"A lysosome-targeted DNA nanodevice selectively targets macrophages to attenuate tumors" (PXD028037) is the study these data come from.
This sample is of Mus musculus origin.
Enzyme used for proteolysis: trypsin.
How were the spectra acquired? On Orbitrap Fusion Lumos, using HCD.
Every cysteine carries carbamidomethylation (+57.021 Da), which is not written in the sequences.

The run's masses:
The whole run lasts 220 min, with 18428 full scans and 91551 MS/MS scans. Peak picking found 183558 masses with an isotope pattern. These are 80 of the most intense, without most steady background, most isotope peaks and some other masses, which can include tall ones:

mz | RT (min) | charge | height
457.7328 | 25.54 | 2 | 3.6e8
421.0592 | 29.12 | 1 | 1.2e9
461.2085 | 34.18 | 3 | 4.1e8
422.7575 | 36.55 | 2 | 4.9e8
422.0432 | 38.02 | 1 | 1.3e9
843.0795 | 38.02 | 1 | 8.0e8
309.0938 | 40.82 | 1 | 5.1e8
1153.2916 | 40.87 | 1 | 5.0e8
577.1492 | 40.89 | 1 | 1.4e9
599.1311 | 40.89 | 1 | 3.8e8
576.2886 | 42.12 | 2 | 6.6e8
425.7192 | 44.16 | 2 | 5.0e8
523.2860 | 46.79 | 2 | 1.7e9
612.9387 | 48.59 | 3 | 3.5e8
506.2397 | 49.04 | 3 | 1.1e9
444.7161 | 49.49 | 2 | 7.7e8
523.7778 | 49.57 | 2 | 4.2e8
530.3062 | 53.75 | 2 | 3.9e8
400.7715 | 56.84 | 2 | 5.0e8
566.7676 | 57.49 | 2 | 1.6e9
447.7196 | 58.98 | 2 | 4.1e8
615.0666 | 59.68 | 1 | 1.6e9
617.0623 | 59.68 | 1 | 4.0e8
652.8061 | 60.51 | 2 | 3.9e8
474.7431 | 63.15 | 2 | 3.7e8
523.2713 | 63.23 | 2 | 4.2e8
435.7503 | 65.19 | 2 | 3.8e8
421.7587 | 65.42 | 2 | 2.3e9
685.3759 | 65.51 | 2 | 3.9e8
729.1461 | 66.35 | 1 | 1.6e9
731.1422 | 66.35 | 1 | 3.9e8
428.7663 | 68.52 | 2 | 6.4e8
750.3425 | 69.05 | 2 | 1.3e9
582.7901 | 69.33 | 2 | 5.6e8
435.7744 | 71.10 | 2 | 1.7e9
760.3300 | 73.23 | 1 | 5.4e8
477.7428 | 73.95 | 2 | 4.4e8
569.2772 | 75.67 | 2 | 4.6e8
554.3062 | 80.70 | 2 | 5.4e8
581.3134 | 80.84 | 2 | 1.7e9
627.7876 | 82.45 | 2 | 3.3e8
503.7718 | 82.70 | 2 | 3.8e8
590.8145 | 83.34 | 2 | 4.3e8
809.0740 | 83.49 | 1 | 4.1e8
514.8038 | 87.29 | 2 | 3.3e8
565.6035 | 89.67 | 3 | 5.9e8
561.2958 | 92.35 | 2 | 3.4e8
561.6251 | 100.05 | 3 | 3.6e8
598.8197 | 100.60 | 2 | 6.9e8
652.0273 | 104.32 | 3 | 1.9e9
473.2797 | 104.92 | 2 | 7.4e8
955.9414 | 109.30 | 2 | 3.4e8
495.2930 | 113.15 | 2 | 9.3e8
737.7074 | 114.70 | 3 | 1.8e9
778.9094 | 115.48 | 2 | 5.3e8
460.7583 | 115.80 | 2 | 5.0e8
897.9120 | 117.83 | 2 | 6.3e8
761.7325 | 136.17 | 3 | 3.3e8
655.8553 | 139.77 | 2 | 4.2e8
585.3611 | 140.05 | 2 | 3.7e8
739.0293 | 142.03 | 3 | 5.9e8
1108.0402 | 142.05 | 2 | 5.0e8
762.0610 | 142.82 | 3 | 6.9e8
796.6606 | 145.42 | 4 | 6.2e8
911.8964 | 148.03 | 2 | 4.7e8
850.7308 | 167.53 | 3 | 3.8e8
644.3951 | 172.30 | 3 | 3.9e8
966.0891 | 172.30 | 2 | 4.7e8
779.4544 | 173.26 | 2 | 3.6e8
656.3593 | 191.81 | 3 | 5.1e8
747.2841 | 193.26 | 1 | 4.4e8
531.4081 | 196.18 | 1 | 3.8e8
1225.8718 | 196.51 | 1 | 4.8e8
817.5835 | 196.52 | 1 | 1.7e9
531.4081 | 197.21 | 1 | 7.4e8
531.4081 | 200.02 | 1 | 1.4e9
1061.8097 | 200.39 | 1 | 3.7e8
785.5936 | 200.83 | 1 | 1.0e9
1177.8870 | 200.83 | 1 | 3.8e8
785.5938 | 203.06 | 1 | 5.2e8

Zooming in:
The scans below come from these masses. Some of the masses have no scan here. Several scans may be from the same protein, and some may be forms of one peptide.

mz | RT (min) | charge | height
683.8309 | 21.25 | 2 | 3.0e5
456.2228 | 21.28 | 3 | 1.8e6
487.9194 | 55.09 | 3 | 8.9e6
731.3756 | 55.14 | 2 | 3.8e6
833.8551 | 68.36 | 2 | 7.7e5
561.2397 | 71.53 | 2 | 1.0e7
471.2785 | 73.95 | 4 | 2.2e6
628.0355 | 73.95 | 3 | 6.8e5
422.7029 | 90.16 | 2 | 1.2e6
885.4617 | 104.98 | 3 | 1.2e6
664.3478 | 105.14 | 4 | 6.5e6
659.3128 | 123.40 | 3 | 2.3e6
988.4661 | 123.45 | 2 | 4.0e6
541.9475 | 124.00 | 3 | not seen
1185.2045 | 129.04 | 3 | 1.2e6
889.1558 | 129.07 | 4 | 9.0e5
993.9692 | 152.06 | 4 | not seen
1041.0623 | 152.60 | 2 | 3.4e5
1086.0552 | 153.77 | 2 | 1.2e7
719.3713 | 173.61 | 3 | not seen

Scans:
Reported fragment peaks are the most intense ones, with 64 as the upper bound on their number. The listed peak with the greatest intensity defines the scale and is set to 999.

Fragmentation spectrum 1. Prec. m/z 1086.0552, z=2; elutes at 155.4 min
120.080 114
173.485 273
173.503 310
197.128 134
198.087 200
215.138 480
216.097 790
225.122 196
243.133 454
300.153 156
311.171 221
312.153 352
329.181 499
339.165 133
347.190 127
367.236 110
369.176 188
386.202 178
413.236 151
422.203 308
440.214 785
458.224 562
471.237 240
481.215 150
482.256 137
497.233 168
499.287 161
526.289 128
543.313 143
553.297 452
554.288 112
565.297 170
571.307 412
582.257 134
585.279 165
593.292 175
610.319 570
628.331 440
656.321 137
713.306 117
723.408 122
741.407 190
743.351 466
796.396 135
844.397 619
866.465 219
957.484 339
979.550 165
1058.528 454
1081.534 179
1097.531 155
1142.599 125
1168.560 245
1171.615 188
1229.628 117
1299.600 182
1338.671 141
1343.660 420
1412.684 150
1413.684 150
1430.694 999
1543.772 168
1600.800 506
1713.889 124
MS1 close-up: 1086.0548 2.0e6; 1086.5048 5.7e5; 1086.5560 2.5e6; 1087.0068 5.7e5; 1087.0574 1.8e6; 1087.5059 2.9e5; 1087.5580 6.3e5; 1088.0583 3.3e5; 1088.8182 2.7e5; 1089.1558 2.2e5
Candidates, best first:
- EISQLGISGDITLTSANHAMI	99%
Fragment ions: 1430.694 -> y14+, 216.097 -> internal SQ, 440.214 -> b4-H2O+, 844.397 -> y8+, 610.319 -> b6-H2O+, 458.224 -> b4+, 1600.800 -> y16+, 329.181 -> internal ISQ, 215.138 -> a2+, 743.351 -> y7+, 1058.528 -> y10+, 243.133 -> b2+, 553.297 -> b5-H2O+, 628.331 -> b6+, 1343.660 -> y13+, 571.307 -> b5+, 312.153 -> b3-H2O+, 957.484 -> y9+, 471.237 -> y4+, 311.171 -> internal ISQ-H2O, 198.087 -> internal SQ-H2O, 225.122 -> b2-H2O+, 741.407 -> b7+, 1171.615 -> y11+, 386.202 -> internal SQLG, 1543.772 -> y15+, 585.279 -> y5+, 1413.684 -> y14-NH3+, 1412.684 -> y14-H2O+, 543.313 -> a5+, 656.321 -> y6+, 1713.889 -> y17+, 723.408 -> b7-H2O+, 554.288 -> b5-NH3+

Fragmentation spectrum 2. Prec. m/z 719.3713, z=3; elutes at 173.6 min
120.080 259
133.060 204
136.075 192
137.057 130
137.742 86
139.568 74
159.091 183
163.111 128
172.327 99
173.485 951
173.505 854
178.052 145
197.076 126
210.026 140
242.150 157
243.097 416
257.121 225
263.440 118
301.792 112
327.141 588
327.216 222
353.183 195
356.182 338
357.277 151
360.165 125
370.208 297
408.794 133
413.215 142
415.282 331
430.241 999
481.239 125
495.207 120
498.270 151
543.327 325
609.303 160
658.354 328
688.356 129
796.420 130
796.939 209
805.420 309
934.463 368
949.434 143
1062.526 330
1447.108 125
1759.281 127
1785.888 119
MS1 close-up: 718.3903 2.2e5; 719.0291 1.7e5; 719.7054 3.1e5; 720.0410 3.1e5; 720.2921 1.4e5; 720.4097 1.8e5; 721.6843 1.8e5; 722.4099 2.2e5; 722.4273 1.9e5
Candidates, best first:
- (+42.01)-AELQQLQQLQEFDIPTGR	90%
Fragment ions: 430.241 -> y4+, 243.097 -> b2+, 934.463 -> y8+, 356.182 -> b3+, 1062.526 -> y9+, 658.354 -> y6+, 543.327 -> y5+, 805.420 -> y7+, 370.208 -> internal LQQ, 120.080 -> immonium F, 498.270 -> internal QQLQ, 413.215 -> y4-NH3+

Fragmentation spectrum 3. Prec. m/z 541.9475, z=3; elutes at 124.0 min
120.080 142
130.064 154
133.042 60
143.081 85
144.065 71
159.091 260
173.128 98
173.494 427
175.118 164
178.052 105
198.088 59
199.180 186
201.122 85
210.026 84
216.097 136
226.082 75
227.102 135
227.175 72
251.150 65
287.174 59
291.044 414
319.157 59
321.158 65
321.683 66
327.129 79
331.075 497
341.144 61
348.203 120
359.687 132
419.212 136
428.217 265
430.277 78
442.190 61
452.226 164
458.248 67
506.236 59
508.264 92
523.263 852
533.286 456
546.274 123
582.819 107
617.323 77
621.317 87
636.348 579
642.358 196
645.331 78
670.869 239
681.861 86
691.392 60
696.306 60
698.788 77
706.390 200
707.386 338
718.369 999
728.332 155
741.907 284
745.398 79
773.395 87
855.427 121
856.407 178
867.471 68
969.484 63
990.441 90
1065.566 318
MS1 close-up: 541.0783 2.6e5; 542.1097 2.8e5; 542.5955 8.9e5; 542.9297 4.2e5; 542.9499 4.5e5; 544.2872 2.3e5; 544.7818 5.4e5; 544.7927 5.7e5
Candidates, best first:
- (+42.01)-TTNTVPLHPYWPR	99%
Fragment ions: 718.369 -> y5+, 533.286 -> y8++, 1065.566 -> y8+, 428.217 -> y6++, 159.091 -> immonium W, 175.118 -> y1+, 227.102 -> b2-H2O+, 359.687 -> y5++, 855.427 -> y6+, 348.203 -> internal PLH, 582.819 -> y9++, 621.317 -> y4+, 681.861 -> y11-NH3++, 144.065 -> b1+, 458.248 -> y3+, 442.190 -> b4-H2O+, 341.144 -> b3-H2O+
Likely interfering peptide: NPEFTSGWAIANYR, 3+, precursor 542.60. Ions: 452.226 -> y3+, 523.263 -> y4+, 636.348 -> y5+, 707.386 -> y6+

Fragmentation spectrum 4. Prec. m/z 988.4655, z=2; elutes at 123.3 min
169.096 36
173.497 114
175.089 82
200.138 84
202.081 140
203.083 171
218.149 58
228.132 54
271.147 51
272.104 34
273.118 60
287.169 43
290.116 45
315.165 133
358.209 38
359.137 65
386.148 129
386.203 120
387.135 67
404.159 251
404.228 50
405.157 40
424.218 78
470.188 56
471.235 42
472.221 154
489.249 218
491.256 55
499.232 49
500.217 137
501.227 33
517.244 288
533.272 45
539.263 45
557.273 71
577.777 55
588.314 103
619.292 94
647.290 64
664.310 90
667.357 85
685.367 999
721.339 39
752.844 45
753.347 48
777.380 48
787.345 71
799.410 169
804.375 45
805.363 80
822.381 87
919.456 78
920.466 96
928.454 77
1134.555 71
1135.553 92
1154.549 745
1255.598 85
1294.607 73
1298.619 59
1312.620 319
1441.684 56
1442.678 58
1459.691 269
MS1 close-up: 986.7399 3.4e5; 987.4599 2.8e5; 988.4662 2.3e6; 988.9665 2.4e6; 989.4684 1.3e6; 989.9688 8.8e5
Candidates, best first:
- MASNIFGTPEENPPSWAK	99%
Fragment ions: 685.367 -> y6+, 1154.549 -> y10+, 1312.620 -> y12+, 517.244 -> b5+, 1459.691 -> y13+, 404.159 -> b4+, 489.249 -> a5+, 203.083 -> b2+, 799.410 -> y7+, 202.081 -> internal SN, 500.217 -> b5-NH3+, 315.165 -> internal SNI, 386.148 -> b4-H2O+, 386.203 -> internal ASNI, 588.314 -> y5+, 619.292 -> y11-H2O++, 664.310 -> b6+, 822.381 -> b8+, 1255.598 -> y11+, 667.357 -> y6-H2O+, 200.138 -> y2-H2O+, 175.089 -> a2+, 805.363 -> b8-NH3+, 928.454 -> y8+, 1294.607 -> y12-H2O+, 387.135 -> b4-NH3+, 647.290 -> b6-NH3+, 273.118 -> internal ASN, 1442.678 -> y13-NH3+, 218.149 -> y2+, 1441.684 -> y13-H2O+, 470.188 -> internal PEEN, 577.777 -> y10++, 491.256 -> y4+, 228.132 -> internal NI, 404.228 -> y3+, 499.232 -> b5-H2O+, 290.116 -> b3+, 804.375 -> b8-H2O+, 539.263 -> internal PPSWA, 721.339 -> b7+, 272.104 -> b3-H2O+

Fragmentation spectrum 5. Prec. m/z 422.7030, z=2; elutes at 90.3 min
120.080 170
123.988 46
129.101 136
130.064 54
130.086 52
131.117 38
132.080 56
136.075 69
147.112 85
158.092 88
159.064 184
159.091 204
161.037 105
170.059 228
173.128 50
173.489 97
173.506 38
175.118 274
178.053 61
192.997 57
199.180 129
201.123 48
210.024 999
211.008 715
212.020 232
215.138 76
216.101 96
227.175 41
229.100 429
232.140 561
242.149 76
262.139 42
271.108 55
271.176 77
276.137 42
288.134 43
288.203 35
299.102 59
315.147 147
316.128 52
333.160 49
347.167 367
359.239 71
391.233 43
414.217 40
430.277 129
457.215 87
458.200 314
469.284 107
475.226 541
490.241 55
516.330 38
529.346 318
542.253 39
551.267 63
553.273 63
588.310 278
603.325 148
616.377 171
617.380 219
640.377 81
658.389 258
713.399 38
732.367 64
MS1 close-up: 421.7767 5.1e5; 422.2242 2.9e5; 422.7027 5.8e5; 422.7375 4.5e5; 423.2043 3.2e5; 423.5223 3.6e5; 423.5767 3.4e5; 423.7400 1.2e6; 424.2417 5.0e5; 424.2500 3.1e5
Candidates, best first: no reliable match

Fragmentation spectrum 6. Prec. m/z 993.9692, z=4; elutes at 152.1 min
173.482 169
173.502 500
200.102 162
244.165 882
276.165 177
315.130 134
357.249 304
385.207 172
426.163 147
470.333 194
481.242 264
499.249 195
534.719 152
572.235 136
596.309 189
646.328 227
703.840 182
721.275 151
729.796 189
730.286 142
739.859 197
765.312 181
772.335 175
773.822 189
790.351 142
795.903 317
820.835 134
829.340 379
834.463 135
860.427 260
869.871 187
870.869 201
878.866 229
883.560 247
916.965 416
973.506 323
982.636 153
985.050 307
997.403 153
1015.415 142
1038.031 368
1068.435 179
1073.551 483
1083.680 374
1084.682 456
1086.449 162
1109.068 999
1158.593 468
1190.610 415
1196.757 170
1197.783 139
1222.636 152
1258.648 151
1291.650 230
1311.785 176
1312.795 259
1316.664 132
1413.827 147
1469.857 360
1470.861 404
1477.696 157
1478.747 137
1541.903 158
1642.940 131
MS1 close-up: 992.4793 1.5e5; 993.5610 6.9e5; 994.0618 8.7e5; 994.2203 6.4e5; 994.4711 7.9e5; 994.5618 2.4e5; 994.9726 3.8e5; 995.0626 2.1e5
Candidates, best first:
- EEGGENRDQAQEDAQVAAEILEIADTPSGDKTSLETR	99%
Fragment ions: 1109.068 -> y21++, 1073.551 -> y20++, 1158.593 -> y22++, 916.965 -> y17++, 1190.610 -> y11+, 829.340 -> b15++, 1038.031 -> y19++, 973.506 -> y18++, 795.903 -> y15++, 860.427 -> y16++, 1291.650 -> y12+, 878.866 -> b16++, 646.328 -> y12++, 729.796 -> b13++, 869.871 -> b16-H2O++, 703.840 -> y13++, 765.312 -> b14++, 1068.435 -> b10-H2O+, 276.165 -> y2+, 772.335 -> b7+, 385.207 -> internal AAEI, 200.102 -> internal QA, 1086.449 -> b10+, 1477.696 -> y14+, 997.403 -> b9-H2O+, 534.719 -> b10-H2O++, 1222.636 -> y23++, 721.275 -> b13-NH3++, 1015.415 -> b9+, 834.463 -> y7+, 820.835 -> b15-NH3++, 315.130 -> internal DQA

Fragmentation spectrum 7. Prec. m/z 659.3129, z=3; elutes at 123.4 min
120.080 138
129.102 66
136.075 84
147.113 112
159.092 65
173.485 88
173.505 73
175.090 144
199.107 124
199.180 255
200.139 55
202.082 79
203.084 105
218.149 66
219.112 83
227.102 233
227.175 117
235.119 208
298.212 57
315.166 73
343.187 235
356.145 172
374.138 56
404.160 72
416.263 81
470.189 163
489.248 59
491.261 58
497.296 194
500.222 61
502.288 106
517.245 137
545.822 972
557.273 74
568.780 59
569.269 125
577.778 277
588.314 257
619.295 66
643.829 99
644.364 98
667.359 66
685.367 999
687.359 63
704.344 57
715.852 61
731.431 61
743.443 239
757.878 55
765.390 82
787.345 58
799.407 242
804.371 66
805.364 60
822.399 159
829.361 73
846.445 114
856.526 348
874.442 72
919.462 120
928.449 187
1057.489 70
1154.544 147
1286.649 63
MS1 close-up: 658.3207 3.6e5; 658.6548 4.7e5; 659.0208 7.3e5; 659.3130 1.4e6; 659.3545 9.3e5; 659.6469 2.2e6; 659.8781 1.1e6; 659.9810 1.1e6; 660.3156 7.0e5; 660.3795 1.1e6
The same neutral mass as scan 4, at another charge and at about the same time. Recurring here: scan 4's y2+, y4+, y5+, y6+, y7+, y8+, y10+ and y10++.
Candidates, best first:
- MASNIFGTPEENPPSWAK	99%
Fragment ions: 685.367 -> y6+, 577.778 -> y10++, 588.314 -> y5+, 799.407 -> y7+, 343.187 -> y6++, 227.102 -> internal PE, 928.449 -> y8+, 356.145 -> internal PEE, 470.189 -> internal PEEN, 1154.544 -> y10+, 175.090 -> a2+, 120.080 -> immonium F, 517.245 -> b5+, 569.269 -> y10-NH3++, 199.107 -> internal TP, 147.113 -> y1+, 203.084 -> b2+, 202.082 -> internal SN, 315.166 -> internal SNI, 404.160 -> b4+, 1057.489 -> y9+, 619.295 -> y11-H2O++, 667.359 -> y6-H2O+, 129.102 -> y1-H2O+, 804.371 -> b8-H2O+, 218.149 -> y2+, 159.092 -> immonium W, 500.222 -> b5-NH3+, 489.248 -> a5+, 491.261 -> y4+, 200.139 -> y2-H2O+

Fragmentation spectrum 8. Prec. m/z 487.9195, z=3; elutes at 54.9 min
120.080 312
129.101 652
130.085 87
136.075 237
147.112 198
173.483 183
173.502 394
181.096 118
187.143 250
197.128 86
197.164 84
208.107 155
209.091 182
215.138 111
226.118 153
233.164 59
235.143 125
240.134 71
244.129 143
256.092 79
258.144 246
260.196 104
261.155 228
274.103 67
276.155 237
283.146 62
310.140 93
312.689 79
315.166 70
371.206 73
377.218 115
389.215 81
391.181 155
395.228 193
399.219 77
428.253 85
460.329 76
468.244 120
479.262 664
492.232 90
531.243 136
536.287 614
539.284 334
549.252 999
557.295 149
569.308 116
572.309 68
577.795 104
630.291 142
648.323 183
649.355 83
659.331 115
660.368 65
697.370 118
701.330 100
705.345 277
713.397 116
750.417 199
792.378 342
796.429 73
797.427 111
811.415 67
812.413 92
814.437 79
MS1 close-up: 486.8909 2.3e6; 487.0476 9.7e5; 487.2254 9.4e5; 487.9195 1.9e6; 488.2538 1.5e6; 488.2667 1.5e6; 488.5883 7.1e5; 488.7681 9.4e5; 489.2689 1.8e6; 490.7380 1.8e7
Candidates, best first:
- EIKDAISGVGTDEK	99%
Fragment ions: 549.252 -> y5+, 129.101 -> y1-H2O+, 536.287 -> b11++, 792.378 -> y8+, 539.284 -> b5-H2O+, 705.345 -> y7+, 258.144 -> y2-H2O+, 276.155 -> y2+, 147.112 -> y1+, 648.323 -> y6+, 391.181 -> y3+, 226.118 -> internal SGV-H2O, 557.295 -> b5+, 244.129 -> internal SGV, 531.243 -> y5-H2O+, 468.244 -> b4-H2O+, 215.138 -> a2+, 492.232 -> y4+, 130.085 -> y1-NH3+, 428.253 -> internal IKDA, 814.437 -> b8+, 256.092 -> internal GTD-H2O, 796.429 -> b8-H2O+, 315.166 -> internal KDA, 274.103 -> internal GTD

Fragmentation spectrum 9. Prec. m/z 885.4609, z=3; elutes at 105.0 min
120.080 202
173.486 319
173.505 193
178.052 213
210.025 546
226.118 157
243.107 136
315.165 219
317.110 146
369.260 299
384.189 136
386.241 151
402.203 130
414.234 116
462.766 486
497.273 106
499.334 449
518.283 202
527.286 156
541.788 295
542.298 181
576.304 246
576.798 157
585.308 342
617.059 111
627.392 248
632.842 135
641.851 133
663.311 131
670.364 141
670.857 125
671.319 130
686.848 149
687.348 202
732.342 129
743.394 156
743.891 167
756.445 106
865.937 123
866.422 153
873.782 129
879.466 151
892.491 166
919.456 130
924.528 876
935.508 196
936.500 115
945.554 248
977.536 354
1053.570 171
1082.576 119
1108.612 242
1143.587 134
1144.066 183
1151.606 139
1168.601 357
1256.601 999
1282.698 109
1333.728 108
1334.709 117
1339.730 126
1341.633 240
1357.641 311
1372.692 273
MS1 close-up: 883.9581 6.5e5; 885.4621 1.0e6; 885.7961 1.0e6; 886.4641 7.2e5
Candidates, best first:
- VLRPPGGGSNFSLGFDEPAEQPVRK	99%
Fragment ions: 924.528 -> y8+, 462.766 -> y8++, 499.334 -> y4+, 1168.601 -> y10+, 585.308 -> b12++, 369.260 -> b3+, 541.788 -> b11++, 1372.692 -> y12+, 627.392 -> y5+, 576.304 -> b12-H2O++, 687.348 -> y12++ isotope, 518.283 -> y9-H2O++, 120.080 -> immonium F, 935.508 -> b10+, 1053.570 -> y9+, 743.891 -> b15++, 226.118 -> internal QP, 576.798 -> b12-NH3++, 527.286 -> y9++, 743.394 -> y13++, 879.466 -> precursor-H2O+++, 686.848 -> y12++, 670.364 -> b14++, 1151.606 -> b12-H2O+, 632.842 -> b13-H2O++, 641.851 -> b13++, 1339.730 -> b14+, 865.937 -> b17++, 1082.576 -> b11+, 414.234 -> y7++, 1282.698 -> b13+, 756.445 -> y6+

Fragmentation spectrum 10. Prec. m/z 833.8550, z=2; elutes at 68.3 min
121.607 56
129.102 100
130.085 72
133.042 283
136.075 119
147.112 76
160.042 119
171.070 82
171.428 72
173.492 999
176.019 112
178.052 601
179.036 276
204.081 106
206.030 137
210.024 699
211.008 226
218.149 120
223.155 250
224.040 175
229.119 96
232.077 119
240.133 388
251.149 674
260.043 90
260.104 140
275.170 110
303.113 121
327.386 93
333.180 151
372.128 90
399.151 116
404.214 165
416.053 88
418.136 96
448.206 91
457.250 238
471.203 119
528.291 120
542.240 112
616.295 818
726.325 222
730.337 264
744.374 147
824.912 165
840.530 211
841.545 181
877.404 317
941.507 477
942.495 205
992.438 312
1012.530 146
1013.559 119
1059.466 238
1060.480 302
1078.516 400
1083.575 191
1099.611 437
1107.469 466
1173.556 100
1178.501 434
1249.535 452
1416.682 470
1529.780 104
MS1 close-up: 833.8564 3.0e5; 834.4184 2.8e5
Candidates, best first:
- GTVCAAN(+0.98)DFNPDADAK	99%
Fragment ions: 616.295 -> y6+, 1107.469 -> y10+, 1249.535 -> y12+, 1178.501 -> y11+, 240.133 -> b3-H2O+, 877.404 -> y8+, 992.438 -> y9+, 133.042 -> immonium C(cam), 730.337 -> y7+, 404.214 -> y4+, 333.180 -> y3+, 303.113 -> internal CAA, 218.149 -> y2+, 471.203 -> b5-H2O+, 399.151 -> internal PDAD, 542.240 -> b6-H2O+, 129.102 -> y1-H2O+, 147.112 -> y1+, 130.085 -> y1-NH3+

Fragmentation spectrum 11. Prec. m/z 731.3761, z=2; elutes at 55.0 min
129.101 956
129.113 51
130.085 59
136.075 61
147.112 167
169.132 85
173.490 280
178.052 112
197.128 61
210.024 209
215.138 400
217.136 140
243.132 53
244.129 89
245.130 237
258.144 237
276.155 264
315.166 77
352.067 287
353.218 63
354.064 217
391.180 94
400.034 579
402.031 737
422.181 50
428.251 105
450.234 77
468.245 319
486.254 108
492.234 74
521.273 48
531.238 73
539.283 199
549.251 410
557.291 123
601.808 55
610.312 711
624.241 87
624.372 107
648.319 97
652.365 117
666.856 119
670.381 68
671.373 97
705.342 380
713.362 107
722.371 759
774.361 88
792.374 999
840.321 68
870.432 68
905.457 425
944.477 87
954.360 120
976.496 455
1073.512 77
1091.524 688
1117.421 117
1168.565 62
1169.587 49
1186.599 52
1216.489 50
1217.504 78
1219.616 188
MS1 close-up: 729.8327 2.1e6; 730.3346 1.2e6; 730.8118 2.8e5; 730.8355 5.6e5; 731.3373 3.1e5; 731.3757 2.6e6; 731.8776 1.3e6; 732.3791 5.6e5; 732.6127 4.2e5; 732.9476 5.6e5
The same neutral mass as scan 8, in a different charge state and at about the same time. Recurring here: scan 8's y1+, y2+, y3+, y4+, y5+, y6+, y7+ and y8+.
Candidates, best first:
- EIKDAISGVGTDEK	99%
Fragment ions: 792.374 -> y8+, 129.101 -> y1-H2O+, 722.371 -> precursor-H2O++, 610.312 -> y12++, 1091.524 -> y11+, 976.496 -> y10+, 905.457 -> y9+, 549.251 -> y5+, 215.138 -> a2+, 705.342 -> y7+, 468.245 -> b4-H2O+, 276.155 -> y2+, 258.144 -> y2-H2O+, 539.283 -> b5-H2O+, 1219.616 -> y12+, 147.112 -> y1+, 557.291 -> b5+, 666.856 -> y13++, 652.365 -> b6-H2O+, 486.254 -> b4+, 428.251 -> internal IKDA, 648.319 -> y6+, 391.180 -> y3+, 244.129 -> internal KD, 774.361 -> y8-H2O+, 315.166 -> internal KDA, 1073.512 -> y11-H2O+, 492.234 -> y4+, 531.238 -> y5-H2O+, 670.381 -> b6+, 353.218 -> b3-H2O+, 1168.565 -> b12-H2O+, 130.085 -> y1-NH3+, 601.808 -> y12-NH3++, 243.132 -> b2+, 1186.599 -> b12+, 1169.587 -> b12-NH3+

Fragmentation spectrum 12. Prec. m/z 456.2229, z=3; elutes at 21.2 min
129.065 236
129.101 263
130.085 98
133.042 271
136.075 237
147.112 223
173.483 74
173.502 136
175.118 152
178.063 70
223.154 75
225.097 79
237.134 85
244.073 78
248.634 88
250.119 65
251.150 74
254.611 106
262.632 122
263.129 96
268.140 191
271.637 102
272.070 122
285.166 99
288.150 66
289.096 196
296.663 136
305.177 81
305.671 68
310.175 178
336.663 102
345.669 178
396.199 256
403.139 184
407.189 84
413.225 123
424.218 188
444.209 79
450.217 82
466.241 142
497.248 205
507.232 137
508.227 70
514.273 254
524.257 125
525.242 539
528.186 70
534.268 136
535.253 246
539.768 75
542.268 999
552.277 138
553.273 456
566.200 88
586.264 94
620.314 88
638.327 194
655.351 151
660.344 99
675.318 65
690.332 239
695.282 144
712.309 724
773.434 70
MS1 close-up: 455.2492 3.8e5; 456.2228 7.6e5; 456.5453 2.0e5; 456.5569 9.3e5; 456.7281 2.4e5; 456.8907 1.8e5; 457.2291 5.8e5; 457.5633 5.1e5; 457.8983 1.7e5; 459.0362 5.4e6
Candidates, best first:
- QRQEICQNYK	99%
Fragment ions: 542.268 -> b4+, 712.309 -> y5+, 525.242 -> b4-NH3+, 133.042 -> immonium C(cam), 129.101 -> y1-H2O+, 396.199 -> b3-NH3+, 514.273 -> a4+, 535.253 -> y4-NH3+, 136.075 -> immonium Y, 147.112 -> y1+, 289.096 -> internal CQ, 638.327 -> b5-NH3+, 268.140 -> b2-NH3+, 424.218 -> y3+, 403.139 -> internal CQN, 310.175 -> y2+, 655.351 -> b5+, 695.282 -> y5-NH3+, 552.277 -> y4+, 534.268 -> y4-H2O+, 524.257 -> b4-H2O+, 413.225 -> b3+, 262.632 -> b4-H2O++, 271.637 -> b4++, 285.166 -> b2+, 130.085 -> y1-NH3+, 566.200 -> internal CQNY, 407.189 -> y3-NH3+, 450.217 -> precursor-H2O+++

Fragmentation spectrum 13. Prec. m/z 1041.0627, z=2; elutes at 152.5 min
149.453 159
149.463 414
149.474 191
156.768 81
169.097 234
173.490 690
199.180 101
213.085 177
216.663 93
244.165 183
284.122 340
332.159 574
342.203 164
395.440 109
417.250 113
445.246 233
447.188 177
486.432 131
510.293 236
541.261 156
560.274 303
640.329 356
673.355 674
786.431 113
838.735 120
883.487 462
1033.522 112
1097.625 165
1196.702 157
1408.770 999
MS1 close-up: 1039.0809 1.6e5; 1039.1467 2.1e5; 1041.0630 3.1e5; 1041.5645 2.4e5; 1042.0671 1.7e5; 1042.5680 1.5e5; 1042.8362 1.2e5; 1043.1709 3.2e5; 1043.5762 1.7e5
Candidates, best first:
- ILDPAYPDVTLPLNSEVPK	99%
Fragment ions: 1408.770 -> b13+, 673.355 -> b6+, 332.159 -> internal PAY, 883.487 -> y8+, 640.329 -> internal PLNSEV, 284.122 -> internal DPA, 510.293 -> b5+, 169.097 -> internal PA, 244.165 -> y2+, 213.085 -> internal DP, 447.188 -> internal DPAY, 1097.625 -> y10+, 342.203 -> b3+, 1196.702 -> y11+, 541.261 -> internal PLNSE, 786.431 -> y7+, 199.180 -> a2+

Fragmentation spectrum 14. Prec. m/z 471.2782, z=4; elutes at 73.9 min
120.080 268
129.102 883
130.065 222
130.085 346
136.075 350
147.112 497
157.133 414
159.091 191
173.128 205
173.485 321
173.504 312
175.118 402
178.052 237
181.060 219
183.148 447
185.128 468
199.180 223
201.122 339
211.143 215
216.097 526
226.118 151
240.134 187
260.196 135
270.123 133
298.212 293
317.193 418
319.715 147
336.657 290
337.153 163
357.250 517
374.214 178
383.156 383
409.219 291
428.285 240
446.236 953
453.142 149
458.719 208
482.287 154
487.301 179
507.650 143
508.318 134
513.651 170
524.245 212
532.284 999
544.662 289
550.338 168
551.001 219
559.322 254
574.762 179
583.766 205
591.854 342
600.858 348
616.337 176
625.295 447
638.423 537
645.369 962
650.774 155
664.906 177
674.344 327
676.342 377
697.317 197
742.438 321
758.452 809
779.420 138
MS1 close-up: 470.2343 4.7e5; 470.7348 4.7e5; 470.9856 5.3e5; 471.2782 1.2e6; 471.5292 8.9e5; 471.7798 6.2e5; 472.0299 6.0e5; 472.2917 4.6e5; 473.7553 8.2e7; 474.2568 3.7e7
Candidates, best first:
- SQQPLKPQVHTPIAPIK	99%
Fragment ions: 129.102 -> y1-H2O+, 638.423 -> y6+, 216.097 -> b2+, 357.250 -> y3+, 147.112 -> y1+, 600.858 -> y11++, 130.085 -> y1-NH3+, 591.854 -> y11-H2O++, 428.285 -> y4+, 664.906 -> y12++, 513.651 -> y14+++, 319.715 -> y6++, 260.196 -> y2+

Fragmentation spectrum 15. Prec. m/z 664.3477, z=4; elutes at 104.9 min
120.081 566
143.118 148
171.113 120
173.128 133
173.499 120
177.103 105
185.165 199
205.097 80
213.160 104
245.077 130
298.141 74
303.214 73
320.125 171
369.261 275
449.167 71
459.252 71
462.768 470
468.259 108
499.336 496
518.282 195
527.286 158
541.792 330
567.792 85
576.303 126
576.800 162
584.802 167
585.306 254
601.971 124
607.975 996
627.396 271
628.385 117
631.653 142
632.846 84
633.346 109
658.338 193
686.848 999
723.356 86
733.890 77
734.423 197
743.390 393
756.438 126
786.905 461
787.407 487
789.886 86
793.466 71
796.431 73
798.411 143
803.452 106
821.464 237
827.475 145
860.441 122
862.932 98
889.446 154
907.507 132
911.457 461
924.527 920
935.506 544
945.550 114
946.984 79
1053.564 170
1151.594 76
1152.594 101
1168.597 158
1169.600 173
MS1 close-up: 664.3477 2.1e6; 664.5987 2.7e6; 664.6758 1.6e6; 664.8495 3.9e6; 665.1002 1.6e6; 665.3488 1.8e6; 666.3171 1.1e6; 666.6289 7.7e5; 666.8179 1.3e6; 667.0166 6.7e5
Same neutral mass as scan 9, in a different charge state and at about the same time. Recurring here: that scan's y6+, y8+, y8++, y9+, y9++, y10+, y12++ and y13++.
Candidates, best first:
- VLRPPGGGSNFSLGFDEPAEQPVRK	99%
Fragment ions: 686.848 -> y12++, 924.527 -> y8+, 120.081 -> immonium F, 935.506 -> b10+, 499.336 -> y4+, 787.407 -> y14++ isotope, 462.768 -> y8++, 786.905 -> y14++, 743.390 -> y13++, 541.792 -> b11++, 369.261 -> b3+, 627.396 -> y5+, 585.306 -> b12++, 821.464 -> b9+, 185.165 -> a2+, 518.282 -> y9-H2O++, 658.338 -> y11++, 1169.600 -> b12+, 320.125 -> internal GFD, 1053.564 -> y9+, 584.802 -> y10++, 576.800 -> b12-NH3++, 1168.597 -> y10+, 527.286 -> y9++, 143.118 -> internal LG-CO, 827.475 -> y7+, 907.507 -> y8-NH3+, 245.077 -> internal DE, 576.303 -> b12-H2O++, 756.438 -> y6+, 860.441 -> y15++, 171.113 -> internal LG, 633.346 -> b13-H2O++ isotope, 468.259 -> b10++, 803.452 -> b9-H2O+, 177.103 -> internal GF-CO, 213.160 -> b2+, 1152.594 -> b12-H2O+ isotope, 632.846 -> b13-H2O++, 205.097 -> internal GF, 1151.594 -> b12-H2O+, 298.141 -> internal EPA, 303.214 -> y2+, 459.252 -> b10-H2O++, 449.167 -> internal GFDE, 793.466 -> a9+

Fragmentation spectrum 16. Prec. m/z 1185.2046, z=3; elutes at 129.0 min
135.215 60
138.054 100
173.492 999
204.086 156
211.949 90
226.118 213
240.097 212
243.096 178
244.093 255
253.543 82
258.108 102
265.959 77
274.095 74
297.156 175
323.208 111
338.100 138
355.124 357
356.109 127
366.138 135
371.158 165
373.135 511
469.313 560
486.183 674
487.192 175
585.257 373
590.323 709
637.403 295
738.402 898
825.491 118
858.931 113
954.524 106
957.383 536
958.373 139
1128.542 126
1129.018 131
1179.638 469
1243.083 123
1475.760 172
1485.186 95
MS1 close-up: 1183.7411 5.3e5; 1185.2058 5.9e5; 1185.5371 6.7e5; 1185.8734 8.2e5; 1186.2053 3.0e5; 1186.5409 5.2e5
Candidates, best first:
- (+42.01)-AEQDVENELLDYDEDEEPQAPQESTPAPPKK	90%
Fragment ions: 738.402 -> y14++, 590.323 -> y11++, 486.183 -> b4+, 469.313 -> y4+, 957.383 -> b8+, 373.135 -> internal EQD, 1179.638 -> y11+, 585.257 -> b5+, 355.124 -> internal EQD-H2O, 637.403 -> y6+, 244.093 -> internal QD, 226.118 -> internal PQ, 240.097 -> internal EQ-H2O, 243.096 -> b2+, 297.156 -> internal PQA, 371.158 -> b3+, 825.491 -> y8+, 858.931 -> y16-NH3++, 323.208 -> internal PPK, 954.524 -> y9+, 258.108 -> internal EQ, 1485.186 -> y26++

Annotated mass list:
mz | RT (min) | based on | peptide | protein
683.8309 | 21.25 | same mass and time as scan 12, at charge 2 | QRQEICQNYK | Anxa6
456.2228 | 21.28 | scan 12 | QRQEICQNYK | Anxa6
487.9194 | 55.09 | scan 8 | EIKDAISGVGTDEK | Anxa6
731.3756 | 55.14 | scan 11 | EIKDAISGVGTDEK | Anxa6
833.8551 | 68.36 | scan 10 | GTVCAAN(+0.98)DFNPDADAK | Anxa6
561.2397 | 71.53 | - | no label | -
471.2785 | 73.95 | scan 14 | SQQPLKPQVHTPIAPIK | Scyl2
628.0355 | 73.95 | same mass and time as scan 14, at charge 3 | SQQPLKPQVHTPIAPIK | Scyl2
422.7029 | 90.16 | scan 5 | no label | -
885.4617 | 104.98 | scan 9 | VLRPPGGGSNFSLGFDEPAEQPVRK | Jpt1
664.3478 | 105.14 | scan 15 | VLRPPGGGSNFSLGFDEPAEQPVRK | Jpt1
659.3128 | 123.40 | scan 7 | MASNIFGTPEENPPSWAK | Jpt1
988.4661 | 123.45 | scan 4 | MASNIFGTPEENPPSWAK | Jpt1
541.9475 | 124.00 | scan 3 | (+42.01)-TTNTVPLHPYWPR | Ebp
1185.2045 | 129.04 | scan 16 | (+42.01)-AEQDVENELLDYDEDEEPQAPQESTPAPPKK | Ddx39a
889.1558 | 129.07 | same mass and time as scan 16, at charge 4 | (+42.01)-AEQDVENELLDYDEDEEPQAPQESTPAPPKK | Ddx39a
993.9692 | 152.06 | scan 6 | EEGGENRDQAQEDAQVAAEILEIADTPSGDKTSLETR | Anxa6
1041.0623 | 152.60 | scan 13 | ILDPAYPDVTLPLNSEVPK | Ube4b
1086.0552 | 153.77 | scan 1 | EISQLGISGDITLTSANHAMI | Lgals3
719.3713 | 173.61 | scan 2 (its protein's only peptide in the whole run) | (+42.01)-AELQQLQQLQEFDIPTGR | Abi3 (rests on one peptide)

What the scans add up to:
- Scans 4, 7, 9 and 15: 2 peptides of Jupiter microtubule associated homolog 1 (Jpt1, P97825). These scans cover residues 20-44 and 47-64 of its 154 residues.
- Scans 6, 8, 10, 11 and 12: 4 peptides of Annexin A6 (Anxa6, P14824). These scans cover residues 54-63, 100-113, 355-370 and 510-546 of its 673 residues.